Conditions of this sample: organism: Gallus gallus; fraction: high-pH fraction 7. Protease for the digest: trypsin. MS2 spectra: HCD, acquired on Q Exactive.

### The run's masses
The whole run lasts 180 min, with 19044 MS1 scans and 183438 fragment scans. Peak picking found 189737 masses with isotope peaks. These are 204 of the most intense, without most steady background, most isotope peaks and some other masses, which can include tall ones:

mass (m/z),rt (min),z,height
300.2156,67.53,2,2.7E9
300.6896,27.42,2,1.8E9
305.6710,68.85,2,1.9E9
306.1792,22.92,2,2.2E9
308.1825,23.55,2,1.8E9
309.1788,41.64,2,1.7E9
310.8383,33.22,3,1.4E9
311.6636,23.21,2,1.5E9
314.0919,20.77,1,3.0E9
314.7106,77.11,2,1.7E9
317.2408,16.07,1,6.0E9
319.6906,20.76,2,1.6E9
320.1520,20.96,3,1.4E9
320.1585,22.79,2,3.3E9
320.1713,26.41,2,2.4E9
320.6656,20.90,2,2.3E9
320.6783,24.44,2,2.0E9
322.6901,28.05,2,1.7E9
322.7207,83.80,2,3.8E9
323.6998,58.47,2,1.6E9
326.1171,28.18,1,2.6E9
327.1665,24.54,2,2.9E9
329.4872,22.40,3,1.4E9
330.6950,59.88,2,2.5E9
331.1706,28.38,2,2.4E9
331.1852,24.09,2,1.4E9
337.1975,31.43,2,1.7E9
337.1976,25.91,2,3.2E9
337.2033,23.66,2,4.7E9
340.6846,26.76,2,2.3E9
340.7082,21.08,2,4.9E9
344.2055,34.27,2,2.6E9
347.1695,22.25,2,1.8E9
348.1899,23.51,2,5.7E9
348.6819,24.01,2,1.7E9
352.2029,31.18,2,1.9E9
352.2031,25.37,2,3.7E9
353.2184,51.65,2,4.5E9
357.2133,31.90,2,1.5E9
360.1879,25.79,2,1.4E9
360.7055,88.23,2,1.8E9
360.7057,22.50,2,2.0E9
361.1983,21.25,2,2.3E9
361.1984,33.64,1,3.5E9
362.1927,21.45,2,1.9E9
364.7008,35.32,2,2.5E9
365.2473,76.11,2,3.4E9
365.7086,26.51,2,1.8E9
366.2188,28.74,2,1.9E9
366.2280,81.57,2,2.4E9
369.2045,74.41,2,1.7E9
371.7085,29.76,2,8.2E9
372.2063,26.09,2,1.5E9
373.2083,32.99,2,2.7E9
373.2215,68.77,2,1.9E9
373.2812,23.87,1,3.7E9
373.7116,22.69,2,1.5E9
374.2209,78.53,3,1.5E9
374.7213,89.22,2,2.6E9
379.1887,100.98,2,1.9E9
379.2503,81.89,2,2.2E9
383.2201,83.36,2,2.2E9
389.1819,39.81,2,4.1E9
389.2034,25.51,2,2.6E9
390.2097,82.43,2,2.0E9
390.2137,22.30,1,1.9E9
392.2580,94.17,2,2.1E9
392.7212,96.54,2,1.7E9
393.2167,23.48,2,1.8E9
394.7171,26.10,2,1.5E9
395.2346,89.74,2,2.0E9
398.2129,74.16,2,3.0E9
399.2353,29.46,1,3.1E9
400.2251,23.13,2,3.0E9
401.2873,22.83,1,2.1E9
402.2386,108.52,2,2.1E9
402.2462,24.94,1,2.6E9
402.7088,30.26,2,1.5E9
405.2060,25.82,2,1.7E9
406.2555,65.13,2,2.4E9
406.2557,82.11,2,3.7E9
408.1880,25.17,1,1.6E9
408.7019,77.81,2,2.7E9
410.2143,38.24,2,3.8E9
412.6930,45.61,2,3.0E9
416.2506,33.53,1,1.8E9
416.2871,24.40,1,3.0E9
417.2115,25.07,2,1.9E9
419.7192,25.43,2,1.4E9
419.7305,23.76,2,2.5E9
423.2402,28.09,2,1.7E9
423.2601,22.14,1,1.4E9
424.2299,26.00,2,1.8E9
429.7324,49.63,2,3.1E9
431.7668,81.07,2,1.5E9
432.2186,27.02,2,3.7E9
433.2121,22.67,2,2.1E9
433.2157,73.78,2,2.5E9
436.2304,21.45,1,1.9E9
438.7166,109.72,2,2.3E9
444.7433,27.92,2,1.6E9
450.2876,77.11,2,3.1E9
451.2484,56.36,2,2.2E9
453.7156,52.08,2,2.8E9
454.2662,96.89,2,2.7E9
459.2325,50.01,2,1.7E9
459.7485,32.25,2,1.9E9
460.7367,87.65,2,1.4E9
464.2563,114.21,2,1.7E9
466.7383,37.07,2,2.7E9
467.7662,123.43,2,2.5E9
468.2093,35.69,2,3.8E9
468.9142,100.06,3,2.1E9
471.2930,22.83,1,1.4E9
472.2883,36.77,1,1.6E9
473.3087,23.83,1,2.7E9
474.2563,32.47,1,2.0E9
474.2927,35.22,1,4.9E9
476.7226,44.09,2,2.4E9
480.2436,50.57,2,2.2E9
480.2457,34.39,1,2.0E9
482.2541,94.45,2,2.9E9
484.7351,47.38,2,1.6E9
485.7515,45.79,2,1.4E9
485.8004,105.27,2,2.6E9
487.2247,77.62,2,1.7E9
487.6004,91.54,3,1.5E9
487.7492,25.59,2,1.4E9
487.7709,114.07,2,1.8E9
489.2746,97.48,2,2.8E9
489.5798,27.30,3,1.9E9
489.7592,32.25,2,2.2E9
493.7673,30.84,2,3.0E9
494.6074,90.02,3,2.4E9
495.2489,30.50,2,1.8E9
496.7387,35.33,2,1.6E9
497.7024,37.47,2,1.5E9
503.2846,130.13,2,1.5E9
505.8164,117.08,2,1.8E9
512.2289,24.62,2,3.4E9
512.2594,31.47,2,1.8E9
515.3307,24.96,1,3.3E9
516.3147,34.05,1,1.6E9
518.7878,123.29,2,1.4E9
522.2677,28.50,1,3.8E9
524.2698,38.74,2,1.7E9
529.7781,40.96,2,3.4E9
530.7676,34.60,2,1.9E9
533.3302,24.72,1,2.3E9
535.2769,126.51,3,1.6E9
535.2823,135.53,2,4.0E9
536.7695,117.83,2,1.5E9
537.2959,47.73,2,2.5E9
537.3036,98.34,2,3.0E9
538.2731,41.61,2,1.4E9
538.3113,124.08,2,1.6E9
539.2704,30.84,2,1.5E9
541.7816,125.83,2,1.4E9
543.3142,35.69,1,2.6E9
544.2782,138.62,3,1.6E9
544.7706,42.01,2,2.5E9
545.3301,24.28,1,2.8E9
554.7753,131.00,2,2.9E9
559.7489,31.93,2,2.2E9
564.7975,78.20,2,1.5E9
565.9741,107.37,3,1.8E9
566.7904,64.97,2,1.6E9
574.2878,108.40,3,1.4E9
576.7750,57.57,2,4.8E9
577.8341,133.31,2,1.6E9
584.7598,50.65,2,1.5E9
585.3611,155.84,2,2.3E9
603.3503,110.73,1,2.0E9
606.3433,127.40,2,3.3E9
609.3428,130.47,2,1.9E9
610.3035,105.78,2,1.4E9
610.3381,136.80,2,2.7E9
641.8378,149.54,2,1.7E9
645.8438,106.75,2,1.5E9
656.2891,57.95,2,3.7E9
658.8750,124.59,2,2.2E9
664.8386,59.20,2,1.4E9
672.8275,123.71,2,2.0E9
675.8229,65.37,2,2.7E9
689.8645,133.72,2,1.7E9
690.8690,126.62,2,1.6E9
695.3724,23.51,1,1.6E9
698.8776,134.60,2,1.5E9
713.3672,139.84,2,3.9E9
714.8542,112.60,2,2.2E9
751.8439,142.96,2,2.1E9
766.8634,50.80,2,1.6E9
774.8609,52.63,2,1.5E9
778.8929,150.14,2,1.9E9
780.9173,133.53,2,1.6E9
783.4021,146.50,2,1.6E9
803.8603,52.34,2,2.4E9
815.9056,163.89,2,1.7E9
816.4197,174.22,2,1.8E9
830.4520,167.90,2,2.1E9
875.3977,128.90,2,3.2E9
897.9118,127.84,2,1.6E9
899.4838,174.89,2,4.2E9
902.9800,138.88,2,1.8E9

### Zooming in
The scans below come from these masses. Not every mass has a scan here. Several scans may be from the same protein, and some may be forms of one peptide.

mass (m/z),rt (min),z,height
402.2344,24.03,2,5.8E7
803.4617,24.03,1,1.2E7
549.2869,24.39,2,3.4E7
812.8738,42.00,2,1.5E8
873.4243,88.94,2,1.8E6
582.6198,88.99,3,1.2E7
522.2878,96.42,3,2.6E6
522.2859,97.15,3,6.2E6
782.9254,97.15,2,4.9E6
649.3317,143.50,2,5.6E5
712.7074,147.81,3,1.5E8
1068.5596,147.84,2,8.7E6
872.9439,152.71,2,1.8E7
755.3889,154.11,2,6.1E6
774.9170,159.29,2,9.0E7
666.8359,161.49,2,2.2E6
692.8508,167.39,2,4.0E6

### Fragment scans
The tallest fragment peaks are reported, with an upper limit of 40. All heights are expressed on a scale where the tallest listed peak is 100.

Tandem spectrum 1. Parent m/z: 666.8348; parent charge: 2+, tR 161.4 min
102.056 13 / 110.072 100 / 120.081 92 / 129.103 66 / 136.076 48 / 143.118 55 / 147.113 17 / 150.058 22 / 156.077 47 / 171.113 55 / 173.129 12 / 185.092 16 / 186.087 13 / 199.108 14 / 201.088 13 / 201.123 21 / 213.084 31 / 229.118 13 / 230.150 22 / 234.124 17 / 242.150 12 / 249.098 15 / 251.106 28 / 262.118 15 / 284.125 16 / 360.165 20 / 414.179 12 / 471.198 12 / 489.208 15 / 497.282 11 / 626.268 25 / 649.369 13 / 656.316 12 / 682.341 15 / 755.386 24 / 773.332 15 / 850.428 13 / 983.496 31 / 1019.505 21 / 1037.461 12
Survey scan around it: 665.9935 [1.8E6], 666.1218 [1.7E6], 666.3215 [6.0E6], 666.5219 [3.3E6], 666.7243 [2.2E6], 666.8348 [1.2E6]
Potential peptides:
#1 EAISDLEELWK [high]
From: Signal recognition particle subunit SRP72 (SRP72, A0A8V0XLE4)
Labelled peaks:
102.056 13 <a1+> / 110.072 100 <unknown> / 120.081 92 <unknown> / 129.103 66 <y1-H2O+> / 136.076 48 <unknown> / 143.118 55 <unknown> / 147.113 17 <y1+> / 150.058 22 <unknown> / 156.077 47 <unknown> / 171.113 55 <unknown> / 173.129 12 <unknown> / 185.092 16 <unknown> / 186.087 13 <unknown> / 199.108 14 <unknown> / 201.088 13 <b2+> / 201.123 21 <unknown> / 213.084 31 <unknown> / 229.118 13 <unknown> / 230.150 22 <unknown> / 234.124 17 <unknown> / 242.150 12 <unknown> / 249.098 15 <unknown> / 251.106 28 <unknown> / 262.118 15 <unknown> / 284.125 16 <unknown> / 360.165 20 <unknown> / 414.179 12 <unknown> / 471.198 12 <unknown> / 489.208 15 <unknown> / 497.282 11 <unknown> / 626.268 25 <unknown> / 649.369 13 <unknown> / 656.316 12 <unknown> / 682.341 15 <unknown> / 755.386 24 <unknown> / 773.332 15 <unknown> / 850.428 13 <unknown> / 983.496 31 <unknown> / 1019.505 21 <y8+> / 1037.461 12 <unknown>

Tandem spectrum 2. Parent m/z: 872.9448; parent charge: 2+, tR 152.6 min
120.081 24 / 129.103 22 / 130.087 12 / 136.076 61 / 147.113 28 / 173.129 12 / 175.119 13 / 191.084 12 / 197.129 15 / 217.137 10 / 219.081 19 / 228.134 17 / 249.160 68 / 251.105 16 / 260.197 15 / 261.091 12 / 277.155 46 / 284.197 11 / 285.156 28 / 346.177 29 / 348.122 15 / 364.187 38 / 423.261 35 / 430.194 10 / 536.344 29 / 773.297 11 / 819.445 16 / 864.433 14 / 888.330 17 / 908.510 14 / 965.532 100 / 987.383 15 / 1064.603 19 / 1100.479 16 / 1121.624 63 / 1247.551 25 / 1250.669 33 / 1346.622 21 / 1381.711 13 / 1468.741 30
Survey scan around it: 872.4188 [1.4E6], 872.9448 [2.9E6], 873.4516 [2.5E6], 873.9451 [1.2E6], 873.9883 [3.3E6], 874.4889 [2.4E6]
Potential peptides:
#1 LYSMEGVGSDAVIYLK [very high]
From: Protein-serine/threonine kinase (PDK3, Q5ZLT2)
Labelled peaks:
120.081 24 <unknown> / 129.103 22 <y1-H2O+> / 130.087 12 <y1-NH3+> / 136.076 61 <Y immonium> / 147.113 28 <y1+> / 173.129 12 <unknown> / 175.119 13 <unknown> / 191.084 12 <int(SM-CO)> / 197.129 15 <unknown> / 217.137 10 <unknown> / 219.081 19 <int(SM)> / 228.134 17 <unknown> / 249.160 68 <a2+> / 251.105 16 <int(YS)> / 260.197 15 <y2+> / 261.091 12 <int(ME)> / 277.155 46 <b2+> / 284.197 11 <int(AVI)> / 285.156 28 <unknown> / 346.177 29 <b3-H2O+> / 348.122 15 <int(SME)> / 364.187 38 <b3+> / 423.261 35 <y3+> / 430.194 10 <unknown> / 536.344 29 <y4+> / 773.297 11 <unknown> / 819.445 16 <unknown> / 864.433 14 <prec-NH3++> / 888.330 17 <unknown> / 908.510 14 <y8+> / 965.532 100 <y9+> / 987.383 15 <unknown> / 1064.603 19 <y10+> / 1100.479 16 <unknown> / 1121.624 63 <y11+> / 1247.551 25 <unknown> / 1250.669 33 <y12+> / 1346.622 21 <unknown> / 1381.711 13 <y13+> / 1468.741 30 <y14+>

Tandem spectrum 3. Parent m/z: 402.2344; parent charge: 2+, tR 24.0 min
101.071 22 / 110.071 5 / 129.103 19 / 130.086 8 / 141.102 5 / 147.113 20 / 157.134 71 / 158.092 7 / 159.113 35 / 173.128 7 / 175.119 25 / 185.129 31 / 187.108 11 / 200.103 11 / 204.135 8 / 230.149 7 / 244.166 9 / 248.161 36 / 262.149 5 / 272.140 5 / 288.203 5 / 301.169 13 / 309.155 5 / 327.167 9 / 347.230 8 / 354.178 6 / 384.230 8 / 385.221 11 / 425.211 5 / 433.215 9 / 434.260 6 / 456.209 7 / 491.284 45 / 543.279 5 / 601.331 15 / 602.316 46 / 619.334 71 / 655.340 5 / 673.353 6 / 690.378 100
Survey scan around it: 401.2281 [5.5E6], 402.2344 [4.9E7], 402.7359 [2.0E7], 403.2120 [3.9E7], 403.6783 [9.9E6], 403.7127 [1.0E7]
Potential peptides:
#1 IAQGSVTK [very high]
From: Signal recognition particle subunit SRP72 (SRP72, A0A8V0XLE4)
Labelled peaks:
101.071 22 <Q immonium> / 110.071 5 <unknown> / 129.103 19 <y1-H2O+> / 130.086 8 <y1-NH3+> / 141.102 5 <unknown> / 147.113 20 <y1+> / 157.134 71 <a2+> / 158.092 7 <unknown> / 159.113 35 <int(SV-CO)> / 173.128 7 <unknown> / 175.119 25 <unknown> / 185.129 31 <b2+> / 187.108 11 <int(SV)> / 200.103 11 <int(AQ)> / 204.135 8 <unknown> / 230.149 7 <y2-H2O+> / 244.166 9 <unknown> / 248.161 36 <y2+> / 262.149 5 <unknown> / 272.140 5 <unknown> / 288.203 5 <unknown> / 301.169 13 <y6-H2O++> / 309.155 5 <unknown> / 327.167 9 <unknown> / 347.230 8 <y3+> / 354.178 6 <unknown> / 384.230 8 <unknown> / 385.221 11 <unknown> / 425.211 5 <unknown> / 433.215 9 <unknown> / 434.260 6 <y4+> / 456.209 7 <unknown> / 491.284 45 <y5+> / 543.279 5 <unknown> / 601.331 15 <y6-H2O+> / 602.316 46 <y6-NH3+> / 619.334 71 <unknown> / 655.340 5 <unknown> / 673.353 6 <y7-NH3+> / 690.378 100 <y7+>

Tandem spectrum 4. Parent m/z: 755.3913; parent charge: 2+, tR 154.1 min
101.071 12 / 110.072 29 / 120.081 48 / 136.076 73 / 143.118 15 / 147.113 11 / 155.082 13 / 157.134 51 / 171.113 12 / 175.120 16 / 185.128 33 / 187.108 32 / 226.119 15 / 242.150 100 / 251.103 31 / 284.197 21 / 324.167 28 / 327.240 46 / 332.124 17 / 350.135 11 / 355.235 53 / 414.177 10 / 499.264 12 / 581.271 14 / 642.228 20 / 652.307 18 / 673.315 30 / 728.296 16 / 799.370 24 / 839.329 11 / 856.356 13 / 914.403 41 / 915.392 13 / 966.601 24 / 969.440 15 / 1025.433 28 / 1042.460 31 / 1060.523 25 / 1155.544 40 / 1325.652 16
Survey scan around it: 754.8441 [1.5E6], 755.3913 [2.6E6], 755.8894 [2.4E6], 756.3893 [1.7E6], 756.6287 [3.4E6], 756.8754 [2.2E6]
Potential peptides:
#1 AIGLLQDFAEQHPA [very high]
From: Signal recognition particle subunit SRP72 (SRP72, A0A8V0XLE4)
Labelled peaks:
101.071 12 <Q immonium> / 110.072 29 <H immonium> / 120.081 48 <F immonium> / 136.076 73 <unknown> / 143.118 15 <int(IG-CO)> / 147.113 11 <unknown> / 155.082 13 <unknown> / 157.134 51 <a2+> / 171.113 12 <int(IG)> / 175.120 16 <unknown> / 185.128 33 <b2+> / 187.108 32 <y2+> / 226.119 15 <unknown> / 242.150 100 <b3+> / 251.103 31 <unknown> / 284.197 21 <int(IGL)> / 324.167 28 <y3+> / 327.240 46 <a4+> / 332.124 17 <unknown> / 350.135 11 <unknown> / 355.235 53 <b4+> / 414.177 10 <unknown> / 499.264 12 <unknown> / 581.271 14 <y5+> / 642.228 20 <unknown> / 652.307 18 <y6+> / 673.315 30 <unknown> / 728.296 16 <unknown> / 799.370 24 <y7+> / 839.329 11 <unknown> / 856.356 13 <unknown> / 914.403 41 <y8+> / 915.392 13 <unknown> / 966.601 24 <unknown> / 969.440 15 <unknown> / 1025.433 28 <y9-NH3+> / 1042.460 31 <y9+> / 1060.523 25 <unknown> / 1155.544 40 <y10+> / 1325.652 16 <y12+>

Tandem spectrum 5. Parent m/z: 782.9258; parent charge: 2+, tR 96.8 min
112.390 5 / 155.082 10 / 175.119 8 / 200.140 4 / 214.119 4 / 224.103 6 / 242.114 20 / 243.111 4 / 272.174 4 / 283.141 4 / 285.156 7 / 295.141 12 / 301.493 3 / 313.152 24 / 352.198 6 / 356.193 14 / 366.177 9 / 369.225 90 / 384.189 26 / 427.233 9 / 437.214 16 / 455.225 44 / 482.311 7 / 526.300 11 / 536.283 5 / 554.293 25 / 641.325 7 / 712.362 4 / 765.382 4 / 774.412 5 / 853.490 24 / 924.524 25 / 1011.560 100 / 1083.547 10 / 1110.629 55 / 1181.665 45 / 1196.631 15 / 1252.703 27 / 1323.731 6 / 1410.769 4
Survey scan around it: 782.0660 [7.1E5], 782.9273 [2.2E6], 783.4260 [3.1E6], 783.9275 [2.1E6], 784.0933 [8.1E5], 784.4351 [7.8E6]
Potential peptides:
#1 PGSAAAVSAASNVIPPR [very high]
From: Signal recognition particle subunit SRP72 (SRP72, A0A8V0XLE4)
Labelled peaks:
112.390 5 <unknown> / 155.082 10 <b2+> / 175.119 8 <y1+> / 200.140 4 <unknown> / 214.119 4 <a3+> / 224.103 6 <b3-H2O+> / 242.114 20 <b3+> / 243.111 4 <unknown> / 272.174 4 <y2+> / 283.141 4 <unknown> / 285.156 7 <a4+> / 295.141 12 <b4-H2O+> / 301.493 3 <unknown> / 313.152 24 <b4+> / 352.198 6 <y3-NH3+> / 356.193 14 <a5+> / 366.177 9 <b5-H2O+> / 369.225 90 <y3+> / 384.189 26 <b5+> / 427.233 9 <a6+> / 437.214 16 <b6-H2O+> / 455.225 44 <b6+> / 482.311 7 <y4+> / 526.300 11 <a7+> / 536.283 5 <b7-H2O+> / 554.293 25 <b7+> / 641.325 7 <b8+> / 712.362 4 <b9+> / 765.382 4 <unknown> / 774.412 5 <prec-NH3++> / 853.490 24 <y8+> / 924.524 25 <y9+> / 1011.560 100 <y10+> / 1083.547 10 <b13+> / 1110.629 55 <y11+> / 1181.665 45 <y12+> / 1196.631 15 <b14+> / 1252.703 27 <y13+> / 1323.731 6 <y14+> / 1410.769 4 <y15+>

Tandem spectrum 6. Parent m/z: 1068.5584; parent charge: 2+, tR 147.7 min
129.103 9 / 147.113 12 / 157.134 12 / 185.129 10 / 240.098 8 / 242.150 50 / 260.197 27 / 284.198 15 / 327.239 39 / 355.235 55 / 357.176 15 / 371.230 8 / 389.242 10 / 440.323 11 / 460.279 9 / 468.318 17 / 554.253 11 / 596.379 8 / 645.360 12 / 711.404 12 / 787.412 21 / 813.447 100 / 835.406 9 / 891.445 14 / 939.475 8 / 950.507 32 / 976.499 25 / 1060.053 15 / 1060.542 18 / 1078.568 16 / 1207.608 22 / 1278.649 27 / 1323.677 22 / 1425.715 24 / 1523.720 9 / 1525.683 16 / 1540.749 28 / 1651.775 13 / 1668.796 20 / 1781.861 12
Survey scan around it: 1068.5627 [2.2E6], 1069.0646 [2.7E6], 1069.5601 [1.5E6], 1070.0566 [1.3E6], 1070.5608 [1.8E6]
Against scan 4, the neutral mass is about 626.33 Da heavier. Shared peaks include that scan's b2+, b3+ and b4+. Moved by the same mass: that scan's y2+ to 813.447 (y8+ here), y3+ to 950.507 (y9+ here), y5+ to 1207.608 (y11+ here), y6+ to 1278.649 (y12+ here), y7+ to 1425.715 (y13+ here).
Potential peptides:
#1 AIGLLQDFAEQHPANAAEIK [very high]
From: Signal recognition particle subunit SRP72 (SRP72, A0A8V0XLE4)
Labelled peaks:
129.103 9 <y1-H2O+> / 147.113 12 <y1+> / 157.134 12 <a2+> / 185.129 10 <b2+> / 240.098 8 <unknown> / 242.150 50 <b3+> / 260.197 27 <y2+> / 284.198 15 <int(IGL)> / 327.239 39 <a4+> / 355.235 55 <b4+> / 357.176 15 <int(LQD)> / 371.230 8 <y3-H2O+> / 389.242 10 <y3+> / 440.323 11 <a5+> / 460.279 9 <y4+> / 468.318 17 <b5+> / 554.253 11 <unknown> / 596.379 8 <b6+> / 645.360 12 <y6+> / 711.404 12 <b7+> / 787.412 21 <unknown> / 813.447 100 <y8+> / 835.406 9 <unknown> / 891.445 14 <y16++> / 939.475 8 <y17-NH3++> / 950.507 32 <y9+> / 976.499 25 <y18++> / 1060.053 15 <prec-NH3++> / 1060.542 18 <unknown> / 1078.568 16 <y10+> / 1207.608 22 <y11+> / 1278.649 27 <y12+> / 1323.677 22 <b12+> / 1425.715 24 <y13+> / 1523.720 9 <y14-NH3+> / 1525.683 16 <unknown> / 1540.749 28 <y14+> / 1651.775 13 <y15-NH3+> / 1668.796 20 <y15+> / 1781.861 12 <unknown>

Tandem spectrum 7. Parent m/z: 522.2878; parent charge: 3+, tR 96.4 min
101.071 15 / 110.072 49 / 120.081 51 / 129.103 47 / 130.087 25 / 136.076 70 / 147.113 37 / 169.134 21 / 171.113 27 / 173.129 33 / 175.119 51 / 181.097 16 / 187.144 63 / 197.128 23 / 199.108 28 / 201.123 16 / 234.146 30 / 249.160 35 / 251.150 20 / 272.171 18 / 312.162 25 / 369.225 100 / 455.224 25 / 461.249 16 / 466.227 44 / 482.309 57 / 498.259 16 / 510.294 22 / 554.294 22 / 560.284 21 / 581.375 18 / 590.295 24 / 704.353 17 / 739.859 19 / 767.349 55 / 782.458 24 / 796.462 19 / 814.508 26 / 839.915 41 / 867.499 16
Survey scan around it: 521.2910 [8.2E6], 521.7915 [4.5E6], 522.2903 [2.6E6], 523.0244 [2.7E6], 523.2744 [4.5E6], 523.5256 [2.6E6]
The same neutral mass as scan 5, at another charge and at about the same time. Shared peaks include that scan's b6+, b7+, y1+, y2+, y3+ and y4+.
Potential peptides:
#1 PGSAAAVSAASNVIPPR [very high]
From: Signal recognition particle subunit SRP72 (SRP72, A0A8V0XLE4)
Labelled peaks:
101.071 15 <unknown> / 110.072 49 <unknown> / 120.081 51 <unknown> / 129.103 47 <unknown> / 130.087 25 <unknown> / 136.076 70 <unknown> / 147.113 37 <unknown> / 169.134 21 <unknown> / 171.113 27 <unknown> / 173.129 33 <unknown> / 175.119 51 <y1+> / 181.097 16 <unknown> / 187.144 63 <unknown> / 197.128 23 <unknown> / 199.108 28 <unknown> / 201.123 16 <unknown> / 234.146 30 <unknown> / 249.160 35 <unknown> / 251.150 20 <unknown> / 272.171 18 <y2+> / 312.162 25 <unknown> / 369.225 100 <y3+> / 455.224 25 <b6+> / 461.249 16 <unknown> / 466.227 44 <unknown> / 482.309 57 <y4+> / 498.259 16 <unknown> / 510.294 22 <unknown> / 554.294 22 <b7+> / 560.284 21 <unknown> / 581.375 18 <y5+> / 590.295 24 <unknown> / 704.353 17 <unknown> / 739.859 19 <unknown> / 767.349 55 <unknown> / 782.458 24 <y7+> / 796.462 19 <unknown> / 814.508 26 <unknown> / 839.915 41 <unknown> / 867.499 16 <unknown>

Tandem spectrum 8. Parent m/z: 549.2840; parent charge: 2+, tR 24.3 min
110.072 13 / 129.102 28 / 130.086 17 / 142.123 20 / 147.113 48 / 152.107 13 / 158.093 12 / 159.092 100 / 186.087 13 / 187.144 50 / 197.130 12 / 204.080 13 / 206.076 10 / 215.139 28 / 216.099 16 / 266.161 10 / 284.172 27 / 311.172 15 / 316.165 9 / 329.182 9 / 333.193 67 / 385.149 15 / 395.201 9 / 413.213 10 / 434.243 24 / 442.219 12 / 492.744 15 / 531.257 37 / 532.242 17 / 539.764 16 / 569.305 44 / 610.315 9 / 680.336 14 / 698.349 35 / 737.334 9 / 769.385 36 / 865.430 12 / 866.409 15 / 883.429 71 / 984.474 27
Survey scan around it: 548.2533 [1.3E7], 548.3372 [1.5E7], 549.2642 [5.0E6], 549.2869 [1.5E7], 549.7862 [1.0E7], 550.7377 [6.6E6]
Potential peptides:
#1 LTNAEGVEHK [very high]
From: Signal recognition particle subunit SRP72 (SRP72, A0A8V0XLE4)
Labelled peaks:
110.072 13 <H immonium> / 129.102 28 <y1-H2O+> / 130.086 17 <y1-NH3+> / 142.123 20 <unknown> / 147.113 48 <y1+> / 152.107 13 <unknown> / 158.093 12 <int(NA-CO)> / 159.092 100 <unknown> / 186.087 13 <int(NA)> / 187.144 50 <a2+> / 197.130 12 <b2-H2O+> / 204.080 13 <unknown> / 206.076 10 <unknown> / 215.139 28 <b2+> / 216.099 16 <int(TN)> / 266.161 10 <y2-H2O+> / 284.172 27 <y2+> / 311.172 15 <b3-H2O+> / 316.165 9 <unknown> / 329.182 9 <b3+> / 333.193 67 <unknown> / 385.149 15 <unknown> / 395.201 9 <y3-H2O+> / 413.213 10 <y3+> / 434.243 24 <unknown> / 442.219 12 <y8++> / 492.744 15 <y9++> / 531.257 37 <unknown> / 532.242 17 <unknown> / 539.764 16 <unknown> / 569.305 44 <y5+> / 610.315 9 <unknown> / 680.336 14 <y6-H2O+> / 698.349 35 <y6+> / 737.334 9 <unknown> / 769.385 36 <y7+> / 865.430 12 <unknown> / 866.409 15 <y8-NH3+> / 883.429 71 <y8+> / 984.474 27 <y9+>

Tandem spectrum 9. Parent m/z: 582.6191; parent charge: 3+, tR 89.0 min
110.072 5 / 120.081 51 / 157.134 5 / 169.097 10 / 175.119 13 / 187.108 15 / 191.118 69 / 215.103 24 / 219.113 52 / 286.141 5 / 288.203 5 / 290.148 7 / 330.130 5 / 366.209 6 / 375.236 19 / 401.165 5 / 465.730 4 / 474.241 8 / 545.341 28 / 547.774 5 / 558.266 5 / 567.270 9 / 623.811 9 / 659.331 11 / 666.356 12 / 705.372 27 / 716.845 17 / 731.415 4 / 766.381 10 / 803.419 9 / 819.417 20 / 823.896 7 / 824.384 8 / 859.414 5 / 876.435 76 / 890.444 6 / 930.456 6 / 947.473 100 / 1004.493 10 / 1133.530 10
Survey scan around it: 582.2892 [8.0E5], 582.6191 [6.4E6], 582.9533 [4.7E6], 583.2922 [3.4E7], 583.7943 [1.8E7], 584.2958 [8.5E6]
Potential peptides:
#1 VDVDALENSHGATYVR [very high]
From: Signal recognition particle subunit SRP72 (SRP72, A0A8V0XLE4)
Labelled peaks:
110.072 5 <H immonium> / 120.081 51 <unknown> / 157.134 5 <unknown> / 169.097 10 <unknown> / 175.119 13 <y1+> / 187.108 15 <a2+> / 191.118 69 <unknown> / 215.103 24 <b2+> / 219.113 52 <unknown> / 286.141 5 <int(VDA)> / 288.203 5 <unknown> / 290.148 7 <unknown> / 330.130 5 <int(DVD)> / 366.209 6 <unknown> / 375.236 19 <unknown> / 401.165 5 <int(DVDA)> / 465.730 4 <unknown> / 474.241 8 <unknown> / 545.341 28 <unknown> / 547.774 5 <unknown> / 558.266 5 <y10-H2O++> / 567.270 9 <y10++> / 623.811 9 <y11++> / 659.331 11 <y12++> / 666.356 12 <y6+> / 705.372 27 <unknown> / 716.845 17 <y13++> / 731.415 4 <unknown> / 766.381 10 <y14++> / 803.419 9 <y7+> / 819.417 20 <unknown> / 823.896 7 <y15++> / 824.384 8 <unknown> / 859.414 5 <unknown> / 876.435 76 <unknown> / 890.444 6 <y8+> / 930.456 6 <unknown> / 947.473 100 <unknown> / 1004.493 10 <y9+> / 1133.530 10 <y10+>

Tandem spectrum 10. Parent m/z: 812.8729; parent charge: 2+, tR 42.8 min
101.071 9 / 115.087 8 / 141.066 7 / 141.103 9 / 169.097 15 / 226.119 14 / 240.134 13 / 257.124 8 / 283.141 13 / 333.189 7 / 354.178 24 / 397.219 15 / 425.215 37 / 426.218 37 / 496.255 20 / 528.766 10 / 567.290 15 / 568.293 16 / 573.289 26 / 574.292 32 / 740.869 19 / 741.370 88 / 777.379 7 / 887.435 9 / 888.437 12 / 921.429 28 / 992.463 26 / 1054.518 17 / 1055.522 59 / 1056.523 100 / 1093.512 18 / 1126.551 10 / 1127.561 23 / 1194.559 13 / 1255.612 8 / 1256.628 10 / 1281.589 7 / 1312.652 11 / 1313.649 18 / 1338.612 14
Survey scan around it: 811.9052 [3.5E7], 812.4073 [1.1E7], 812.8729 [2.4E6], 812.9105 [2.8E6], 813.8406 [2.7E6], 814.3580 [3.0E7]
Potential peptides:
#1 GTQGSTTAGSSELDASR [very high]
From: Signal recognition particle subunit SRP72 (SRP72, A0A8V0XLE4)
Labelled peaks:
101.071 9 <Q immonium> / 115.087 8 <unknown> / 141.066 7 <b2-H2O+> / 141.103 9 <unknown> / 169.097 15 <unknown> / 226.119 14 <unknown> / 240.134 13 <unknown> / 257.124 8 <unknown> / 283.141 13 <unknown> / 333.189 7 <y3+> / 354.178 24 <unknown> / 397.219 15 <unknown> / 425.215 37 <unknown> / 426.218 37 <unknown> / 496.255 20 <unknown> / 528.766 10 <unknown> / 567.290 15 <unknown> / 568.293 16 <unknown> / 573.289 26 <unknown> / 574.292 32 <unknown> / 740.869 19 <unknown> / 741.370 88 <unknown> / 777.379 7 <y7+> / 887.435 9 <unknown> / 888.437 12 <unknown> / 921.429 28 <y9+> / 992.463 26 <y10+> / 1054.518 17 <unknown> / 1055.522 59 <unknown> / 1056.523 100 <unknown> / 1093.512 18 <y11+> / 1126.551 10 <unknown> / 1127.561 23 <unknown> / 1194.559 13 <y12+> / 1255.612 8 <unknown> / 1256.628 10 <unknown> / 1281.589 7 <y13+> / 1312.652 11 <unknown> / 1313.649 18 <unknown> / 1338.612 14 <y14+>

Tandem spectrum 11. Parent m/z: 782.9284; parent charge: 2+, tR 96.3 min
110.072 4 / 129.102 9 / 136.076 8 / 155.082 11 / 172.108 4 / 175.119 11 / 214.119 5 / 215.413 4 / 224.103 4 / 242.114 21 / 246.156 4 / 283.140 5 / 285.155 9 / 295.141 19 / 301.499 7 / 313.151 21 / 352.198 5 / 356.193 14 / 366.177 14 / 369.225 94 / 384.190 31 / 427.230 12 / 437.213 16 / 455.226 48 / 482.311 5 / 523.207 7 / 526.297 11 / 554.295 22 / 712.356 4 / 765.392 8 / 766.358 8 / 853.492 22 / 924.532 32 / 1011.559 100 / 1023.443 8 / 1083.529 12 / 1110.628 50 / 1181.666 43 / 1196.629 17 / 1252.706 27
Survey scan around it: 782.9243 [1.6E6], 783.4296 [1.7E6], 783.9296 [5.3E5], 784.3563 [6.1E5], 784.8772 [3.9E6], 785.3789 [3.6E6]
The same neutral mass as scan 7, in a different charge state and at about the same time. Recurring here: scan 7's b6+, b7+, y1+, y3+ and y4+.
Potential peptides:
#1 PGSAAAVSAASNVIPPR [very high]
From: Signal recognition particle subunit SRP72 (SRP72, A0A8V0XLE4)
Labelled peaks:
110.072 4 <unknown> / 129.102 9 <unknown> / 136.076 8 <unknown> / 155.082 11 <b2+> / 172.108 4 <unknown> / 175.119 11 <y1+> / 214.119 5 <a3+> / 215.413 4 <unknown> / 224.103 4 <b3-H2O+> / 242.114 21 <b3+> / 246.156 4 <unknown> / 283.140 5 <unknown> / 285.155 9 <a4+> / 295.141 19 <b4-H2O+> / 301.499 7 <unknown> / 313.151 21 <b4+> / 352.198 5 <y3-NH3+> / 356.193 14 <a5+> / 366.177 14 <b5-H2O+> / 369.225 94 <y3+> / 384.190 31 <b5+> / 427.230 12 <a6+> / 437.213 16 <b6-H2O+> / 455.226 48 <b6+> / 482.311 5 <y4+> / 523.207 7 <unknown> / 526.297 11 <a7+> / 554.295 22 <b7+> / 712.356 4 <b9+> / 765.392 8 <b10-H2O+> / 766.358 8 <unknown> / 853.492 22 <y8+> / 924.532 32 <y9+> / 1011.559 100 <y10+> / 1023.443 8 <unknown> / 1083.529 12 <unknown> / 1110.628 50 <y11+> / 1181.666 43 <y12+> / 1196.629 17 <b14+> / 1252.706 27 <y13+>

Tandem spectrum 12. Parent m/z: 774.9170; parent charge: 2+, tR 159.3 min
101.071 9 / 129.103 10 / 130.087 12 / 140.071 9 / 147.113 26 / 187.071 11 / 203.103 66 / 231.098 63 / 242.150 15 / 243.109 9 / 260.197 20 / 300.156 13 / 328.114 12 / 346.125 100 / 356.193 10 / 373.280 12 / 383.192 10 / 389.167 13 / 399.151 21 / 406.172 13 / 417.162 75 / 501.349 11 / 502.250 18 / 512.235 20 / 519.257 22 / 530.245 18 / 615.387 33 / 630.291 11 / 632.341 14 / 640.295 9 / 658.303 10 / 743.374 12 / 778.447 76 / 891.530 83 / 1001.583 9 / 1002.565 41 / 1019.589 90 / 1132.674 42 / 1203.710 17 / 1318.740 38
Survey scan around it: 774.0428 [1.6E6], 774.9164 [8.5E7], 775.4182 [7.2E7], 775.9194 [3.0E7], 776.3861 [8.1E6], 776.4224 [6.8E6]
Potential peptides:
#1 TEDALQLYNQIIK [very high]
From: Signal recognition particle subunit SRP72 (SRP72, A0A8V0XLE4)
Labelled peaks:
101.071 9 <Q immonium> / 129.103 10 <y1-H2O+> / 130.087 12 <y1-NH3+> / 140.071 9 <unknown> / 147.113 26 <y1+> / 187.071 11 <int(DA)> / 203.103 66 <a2+> / 231.098 63 <b2+> / 242.150 15 <int(LQ)> / 243.109 9 <int(NQ)> / 260.197 20 <y2+> / 300.156 13 <int(DAL)> / 328.114 12 <b3-H2O+> / 346.125 100 <b3+> / 356.193 10 <int(NQI)> / 373.280 12 <y3+> / 383.192 10 <unknown> / 389.167 13 <a4+> / 399.151 21 <b4-H2O+> / 406.172 13 <int(YNQ)> / 417.162 75 <b4+> / 501.349 11 <unknown> / 502.250 18 <a5+> / 512.235 20 <b5-H2O+> / 519.257 22 <int(QLYN)> / 530.245 18 <b5+> / 615.387 33 <y5+> / 630.291 11 <unknown> / 632.341 14 <unknown> / 640.295 9 <b6-H2O+> / 658.303 10 <b6+> / 743.374 12 <unknown> / 778.447 76 <y6+> / 891.530 83 <y7+> / 1001.583 9 <unknown> / 1002.565 41 <y8-NH3+> / 1019.589 90 <y8+> / 1132.674 42 <y9+> / 1203.710 17 <y10+> / 1318.740 38 <y11+>

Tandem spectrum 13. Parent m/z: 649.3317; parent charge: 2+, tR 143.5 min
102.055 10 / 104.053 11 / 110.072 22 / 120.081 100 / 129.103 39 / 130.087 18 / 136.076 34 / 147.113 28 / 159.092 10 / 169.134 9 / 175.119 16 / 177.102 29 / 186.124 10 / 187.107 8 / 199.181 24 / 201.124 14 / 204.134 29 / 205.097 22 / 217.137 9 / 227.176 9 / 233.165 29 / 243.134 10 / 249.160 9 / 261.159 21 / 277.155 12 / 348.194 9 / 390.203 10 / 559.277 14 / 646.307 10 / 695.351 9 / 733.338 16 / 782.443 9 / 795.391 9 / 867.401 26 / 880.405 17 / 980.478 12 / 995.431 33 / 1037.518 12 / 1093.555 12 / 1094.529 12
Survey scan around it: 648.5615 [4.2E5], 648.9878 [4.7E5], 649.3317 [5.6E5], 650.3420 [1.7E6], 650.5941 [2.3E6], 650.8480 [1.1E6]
Potential peptides:
#1 FLELLEYENK [moderate]
From: Protein-serine/threonine kinase (PDK3, Q5ZLT2), if the peptide is right
Labelled peaks:
102.055 10 <E immonium> / 104.053 11 <unknown> / 110.072 22 <unknown> / 120.081 100 <F immonium> / 129.103 39 <y1-H2O+> / 130.087 18 <y1-NH3+> / 136.076 34 <Y immonium> / 147.113 28 <y1+> / 159.092 10 <unknown> / 169.134 9 <unknown> / 175.119 16 <unknown> / 177.102 29 <unknown> / 186.124 10 <unknown> / 187.107 8 <unknown> / 199.181 24 <unknown> / 201.124 14 <unknown> / 204.134 29 <unknown> / 205.097 22 <unknown> / 217.137 9 <unknown> / 227.176 9 <unknown> / 233.165 29 <a2+> / 243.134 10 <unknown> / 249.160 9 <unknown> / 261.159 21 <b2+> / 277.155 12 <unknown> / 348.194 9 <unknown> / 390.203 10 <b3+> / 559.277 14 <unknown> / 646.307 10 <unknown> / 695.351 9 <unknown> / 733.338 16 <unknown> / 782.443 9 <unknown> / 795.391 9 <y6+> / 867.401 26 <unknown> / 880.405 17 <unknown> / 980.478 12 <unknown> / 995.431 33 <unknown> / 1037.518 12 <b8+> / 1093.555 12 <unknown> / 1094.529 12 <unknown>

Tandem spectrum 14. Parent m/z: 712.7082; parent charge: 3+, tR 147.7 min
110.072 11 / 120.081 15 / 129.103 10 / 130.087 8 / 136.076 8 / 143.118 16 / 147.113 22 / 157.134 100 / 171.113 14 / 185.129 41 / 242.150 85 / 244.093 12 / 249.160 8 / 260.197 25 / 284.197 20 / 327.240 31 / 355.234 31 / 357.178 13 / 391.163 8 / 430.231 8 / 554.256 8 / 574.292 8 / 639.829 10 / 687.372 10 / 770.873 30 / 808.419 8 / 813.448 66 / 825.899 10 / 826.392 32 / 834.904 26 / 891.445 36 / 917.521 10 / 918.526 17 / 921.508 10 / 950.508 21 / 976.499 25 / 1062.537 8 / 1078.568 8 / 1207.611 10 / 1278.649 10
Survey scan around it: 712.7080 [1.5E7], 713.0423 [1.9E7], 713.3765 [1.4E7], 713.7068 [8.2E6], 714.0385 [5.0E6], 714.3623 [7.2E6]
The same neutral mass as scan 6, in a different charge state and at about the same time. The peaks in common include scan 6's y2+, y8+, y9+, y10+, y11+, y12+, y16++ and y18++.
Potential peptides:
#1 AIGLLQDFAEQHPANAAEIK [very high]
From: Signal recognition particle subunit SRP72 (SRP72, A0A8V0XLE4)
Labelled peaks:
110.072 11 <H immonium> / 120.081 15 <F immonium> / 129.103 10 <y1-H2O+> / 130.087 8 <y1-NH3+> / 136.076 8 <unknown> / 143.118 16 <int(IG-CO)> / 147.113 22 <y1+> / 157.134 100 <a2+> / 171.113 14 <int(IG)> / 185.129 41 <b2+> / 242.150 85 <b3+> / 244.093 12 <int(QD)> / 249.160 8 <unknown> / 260.197 25 <y2+> / 284.197 20 <int(IGL)> / 327.240 31 <a4+> / 355.234 31 <b4+> / 357.178 13 <int(LQD)> / 391.163 8 <int(QDF)> / 430.231 8 <unknown> / 554.256 8 <int(PANAAE)> / 574.292 8 <unknown> / 639.829 10 <y12++> / 687.372 10 <unknown> / 770.873 30 <y14++> / 808.419 8 <unknown> / 813.448 66 <y8+> / 825.899 10 <y15-H2O++> / 826.392 32 <y15-NH3++> / 834.904 26 <y15++> / 891.445 36 <y16++> / 917.521 10 <unknown> / 918.526 17 <unknown> / 921.508 10 <unknown> / 950.508 21 <y9+> / 976.499 25 <y18++> / 1062.537 8 <unknown> / 1078.568 8 <y10+> / 1207.611 10 <y11+> / 1278.649 10 <y12+>

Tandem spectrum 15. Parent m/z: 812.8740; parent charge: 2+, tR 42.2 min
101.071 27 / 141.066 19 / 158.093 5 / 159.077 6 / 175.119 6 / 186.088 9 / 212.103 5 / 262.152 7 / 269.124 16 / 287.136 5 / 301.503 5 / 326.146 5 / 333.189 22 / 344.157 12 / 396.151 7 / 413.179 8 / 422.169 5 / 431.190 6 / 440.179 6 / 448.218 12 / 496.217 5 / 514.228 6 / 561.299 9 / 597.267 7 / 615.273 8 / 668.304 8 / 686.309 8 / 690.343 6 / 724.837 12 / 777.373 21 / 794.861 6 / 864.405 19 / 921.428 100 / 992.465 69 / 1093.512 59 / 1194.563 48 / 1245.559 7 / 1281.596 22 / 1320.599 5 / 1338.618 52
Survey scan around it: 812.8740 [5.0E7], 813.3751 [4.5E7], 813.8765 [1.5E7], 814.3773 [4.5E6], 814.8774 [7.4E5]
The same precursor as scan 10. Shared peaks include scan 10's y3+, y7+, y9+, y10+, y11+, y12+, y13+ and y14+.
Potential peptides:
#1 GTQGSTTAGSSELDASR [very high]
From: Signal recognition particle subunit SRP72 (SRP72, A0A8V0XLE4)
Labelled peaks:
101.071 27 <Q immonium> / 141.066 19 <b2-H2O+> / 158.093 5 <y1-NH3+> / 159.077 6 <b2+> / 175.119 6 <y1+> / 186.088 9 <int(QG)> / 212.103 5 <unknown> / 262.152 7 <y2+> / 269.124 16 <b3-H2O+> / 287.136 5 <b3+> / 301.503 5 <unknown> / 326.146 5 <b4-H2O+> / 333.189 22 <y3+> / 344.157 12 <b4+> / 396.151 7 <unknown> / 413.179 8 <b5-H2O+> / 422.169 5 <unknown> / 431.190 6 <b5+> / 440.179 6 <unknown> / 448.218 12 <y4+> / 496.217 5 <unknown> / 514.228 6 <b6-H2O+> / 561.299 9 <y5+> / 597.267 7 <unknown> / 615.273 8 <b7-H2O+> / 668.304 8 <unknown> / 686.309 8 <b8-H2O+> / 690.343 6 <y6+> / 724.837 12 <y15-H2O++> / 777.373 21 <y7+> / 794.861 6 <unknown> / 864.405 19 <y8+> / 921.428 100 <y9+> / 992.465 69 <y10+> / 1093.512 59 <y11+> / 1194.563 48 <y12+> / 1245.559 7 <unknown> / 1281.596 22 <y13+> / 1320.599 5 <y14-H2O+> / 1338.618 52 <y14+>

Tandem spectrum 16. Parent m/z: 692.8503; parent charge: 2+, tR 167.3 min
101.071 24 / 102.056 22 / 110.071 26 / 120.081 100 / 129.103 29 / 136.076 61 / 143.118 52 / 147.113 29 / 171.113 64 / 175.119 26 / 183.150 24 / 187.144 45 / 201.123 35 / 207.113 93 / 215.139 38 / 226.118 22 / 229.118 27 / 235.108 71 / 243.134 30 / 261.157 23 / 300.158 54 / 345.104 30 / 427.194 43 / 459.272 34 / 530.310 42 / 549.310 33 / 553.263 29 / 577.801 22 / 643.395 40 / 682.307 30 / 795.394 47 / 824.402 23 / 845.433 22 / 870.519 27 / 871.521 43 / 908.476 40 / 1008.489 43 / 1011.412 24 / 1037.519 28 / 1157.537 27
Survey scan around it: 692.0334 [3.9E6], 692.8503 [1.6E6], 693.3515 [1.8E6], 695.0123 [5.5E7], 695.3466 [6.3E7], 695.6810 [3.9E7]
Potential peptides:
#1 SFLELLEYENK [very high]
From: Protein-serine/threonine kinase (PDK3, Q5ZLT2)
Labelled peaks:
101.071 24 <unknown> / 102.056 22 <E immonium> / 110.071 26 <unknown> / 120.081 100 <F immonium> / 129.103 29 <y1-H2O+> / 136.076 61 <Y immonium> / 143.118 52 <unknown> / 147.113 29 <y1+> / 171.113 64 <unknown> / 175.119 26 <unknown> / 183.150 24 <unknown> / 187.144 45 <unknown> / 201.123 35 <unknown> / 207.113 93 <a2+> / 215.139 38 <unknown> / 226.118 22 <unknown> / 229.118 27 <unknown> / 235.108 71 <b2+> / 243.134 30 <unknown> / 261.157 23 <y2+> / 300.158 54 <unknown> / 345.104 30 <unknown> / 427.194 43 <unknown> / 459.272 34 <unknown> / 530.310 42 <unknown> / 549.310 33 <unknown> / 553.263 29 <y4+> / 577.801 22 <unknown> / 643.395 40 <unknown> / 682.307 30 <y5+> / 795.394 47 <y6+> / 824.402 23 <unknown> / 845.433 22 <unknown> / 870.519 27 <unknown> / 871.521 43 <unknown> / 908.476 40 <y7+> / 1008.489 43 <unknown> / 1011.412 24 <unknown> / 1037.519 28 <y8+> / 1157.537 27 <unknown>

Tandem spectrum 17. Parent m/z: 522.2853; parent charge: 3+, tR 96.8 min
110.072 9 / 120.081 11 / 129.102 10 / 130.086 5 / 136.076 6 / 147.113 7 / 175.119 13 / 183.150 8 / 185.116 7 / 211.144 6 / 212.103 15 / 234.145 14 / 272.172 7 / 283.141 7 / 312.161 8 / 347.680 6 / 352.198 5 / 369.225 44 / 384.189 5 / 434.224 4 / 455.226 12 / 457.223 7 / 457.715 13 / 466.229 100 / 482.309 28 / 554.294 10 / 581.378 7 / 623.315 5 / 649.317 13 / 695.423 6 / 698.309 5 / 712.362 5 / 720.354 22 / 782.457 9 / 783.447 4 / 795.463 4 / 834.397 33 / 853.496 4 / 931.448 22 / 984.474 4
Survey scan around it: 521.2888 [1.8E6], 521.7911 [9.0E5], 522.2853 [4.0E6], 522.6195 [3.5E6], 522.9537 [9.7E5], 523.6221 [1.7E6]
The same neutral mass as scan 5, in a different charge state and at about the same time. Shared peaks include that scan's b6+, b7+, b9+, y1+, y2+, y3+, y4+ and y8+.
Potential peptides:
#1 PGSAAAVSAASNVIPPR [very high]
From: Signal recognition particle subunit SRP72 (SRP72, A0A8V0XLE4)
Labelled peaks:
110.072 9 <unknown> / 120.081 11 <unknown> / 129.102 10 <unknown> / 130.086 5 <unknown> / 136.076 6 <unknown> / 147.113 7 <unknown> / 175.119 13 <y1+> / 183.150 8 <unknown> / 185.116 7 <y3++> / 211.144 6 <unknown> / 212.103 15 <unknown> / 234.145 14 <unknown> / 272.172 7 <y2+> / 283.141 7 <unknown> / 312.161 8 <unknown> / 347.680 6 <unknown> / 352.198 5 <y3-NH3+> / 369.225 44 <y3+> / 384.189 5 <b5+> / 434.224 4 <unknown> / 455.226 12 <b6+> / 457.223 7 <unknown> / 457.715 13 <unknown> / 466.229 100 <unknown> / 482.309 28 <y4+> / 554.294 10 <b7+> / 581.378 7 <y5+> / 623.315 5 <b8-H2O+> / 649.317 13 <unknown> / 695.423 6 <y6+> / 698.309 5 <unknown> / 712.362 5 <b9+> / 720.354 22 <unknown> / 782.457 9 <y7+> / 783.447 4 <unknown> / 795.463 4 <unknown> / 834.397 33 <unknown> / 853.496 4 <y8+> / 931.448 22 <unknown> / 984.474 4 <b12+>

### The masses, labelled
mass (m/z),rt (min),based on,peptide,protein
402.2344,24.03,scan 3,IAQGSVTK,SRP72
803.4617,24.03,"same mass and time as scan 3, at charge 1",IAQGSVTK,SRP72
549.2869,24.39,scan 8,LTNAEGVEHK,SRP72
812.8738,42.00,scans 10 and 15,GTQGSTTAGSSELDASR,SRP72
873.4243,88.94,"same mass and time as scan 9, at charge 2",VDVDALENSHGATYVR,SRP72
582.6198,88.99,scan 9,VDVDALENSHGATYVR,SRP72
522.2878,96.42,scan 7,PGSAAAVSAASNVIPPR,SRP72
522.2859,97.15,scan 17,PGSAAAVSAASNVIPPR,SRP72
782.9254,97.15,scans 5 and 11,PGSAAAVSAASNVIPPR,SRP72
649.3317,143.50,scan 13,FLELLEYENK (uncertain),"PDK3, if the peptide is right"
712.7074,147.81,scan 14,AIGLLQDFAEQHPANAAEIK,SRP72
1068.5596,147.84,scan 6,AIGLLQDFAEQHPANAAEIK,SRP72
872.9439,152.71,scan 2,LYSMEGVGSDAVIYLK,PDK3
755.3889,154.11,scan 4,AIGLLQDFAEQHPA,SRP72
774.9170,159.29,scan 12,TEDALQLYNQIIK,SRP72
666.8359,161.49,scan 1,EAISDLEELWK,SRP72
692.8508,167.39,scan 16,SFLELLEYENK,PDK3

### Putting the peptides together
- Scans 1, 3, 4, 5, 6, 7, 8, 9, 10, 11, 12, 14, 15 and 17: 9 peptides of Signal recognition particle subunit SRP72 (SRP72, A0A8V0XLE4). These scans cover residues 243-255, 289-298, 358-377, 385-392, 466-476, 517-532, 602-618 and 629-645 of its 671 residues.
- Scans 2 and 16: 2 peptides of Protein-serine/threonine kinase (PDK3, Q5ZLT2). These scans cover residues 87-97 and 344-359 of its 406 residues. Scan 13 may belong here too.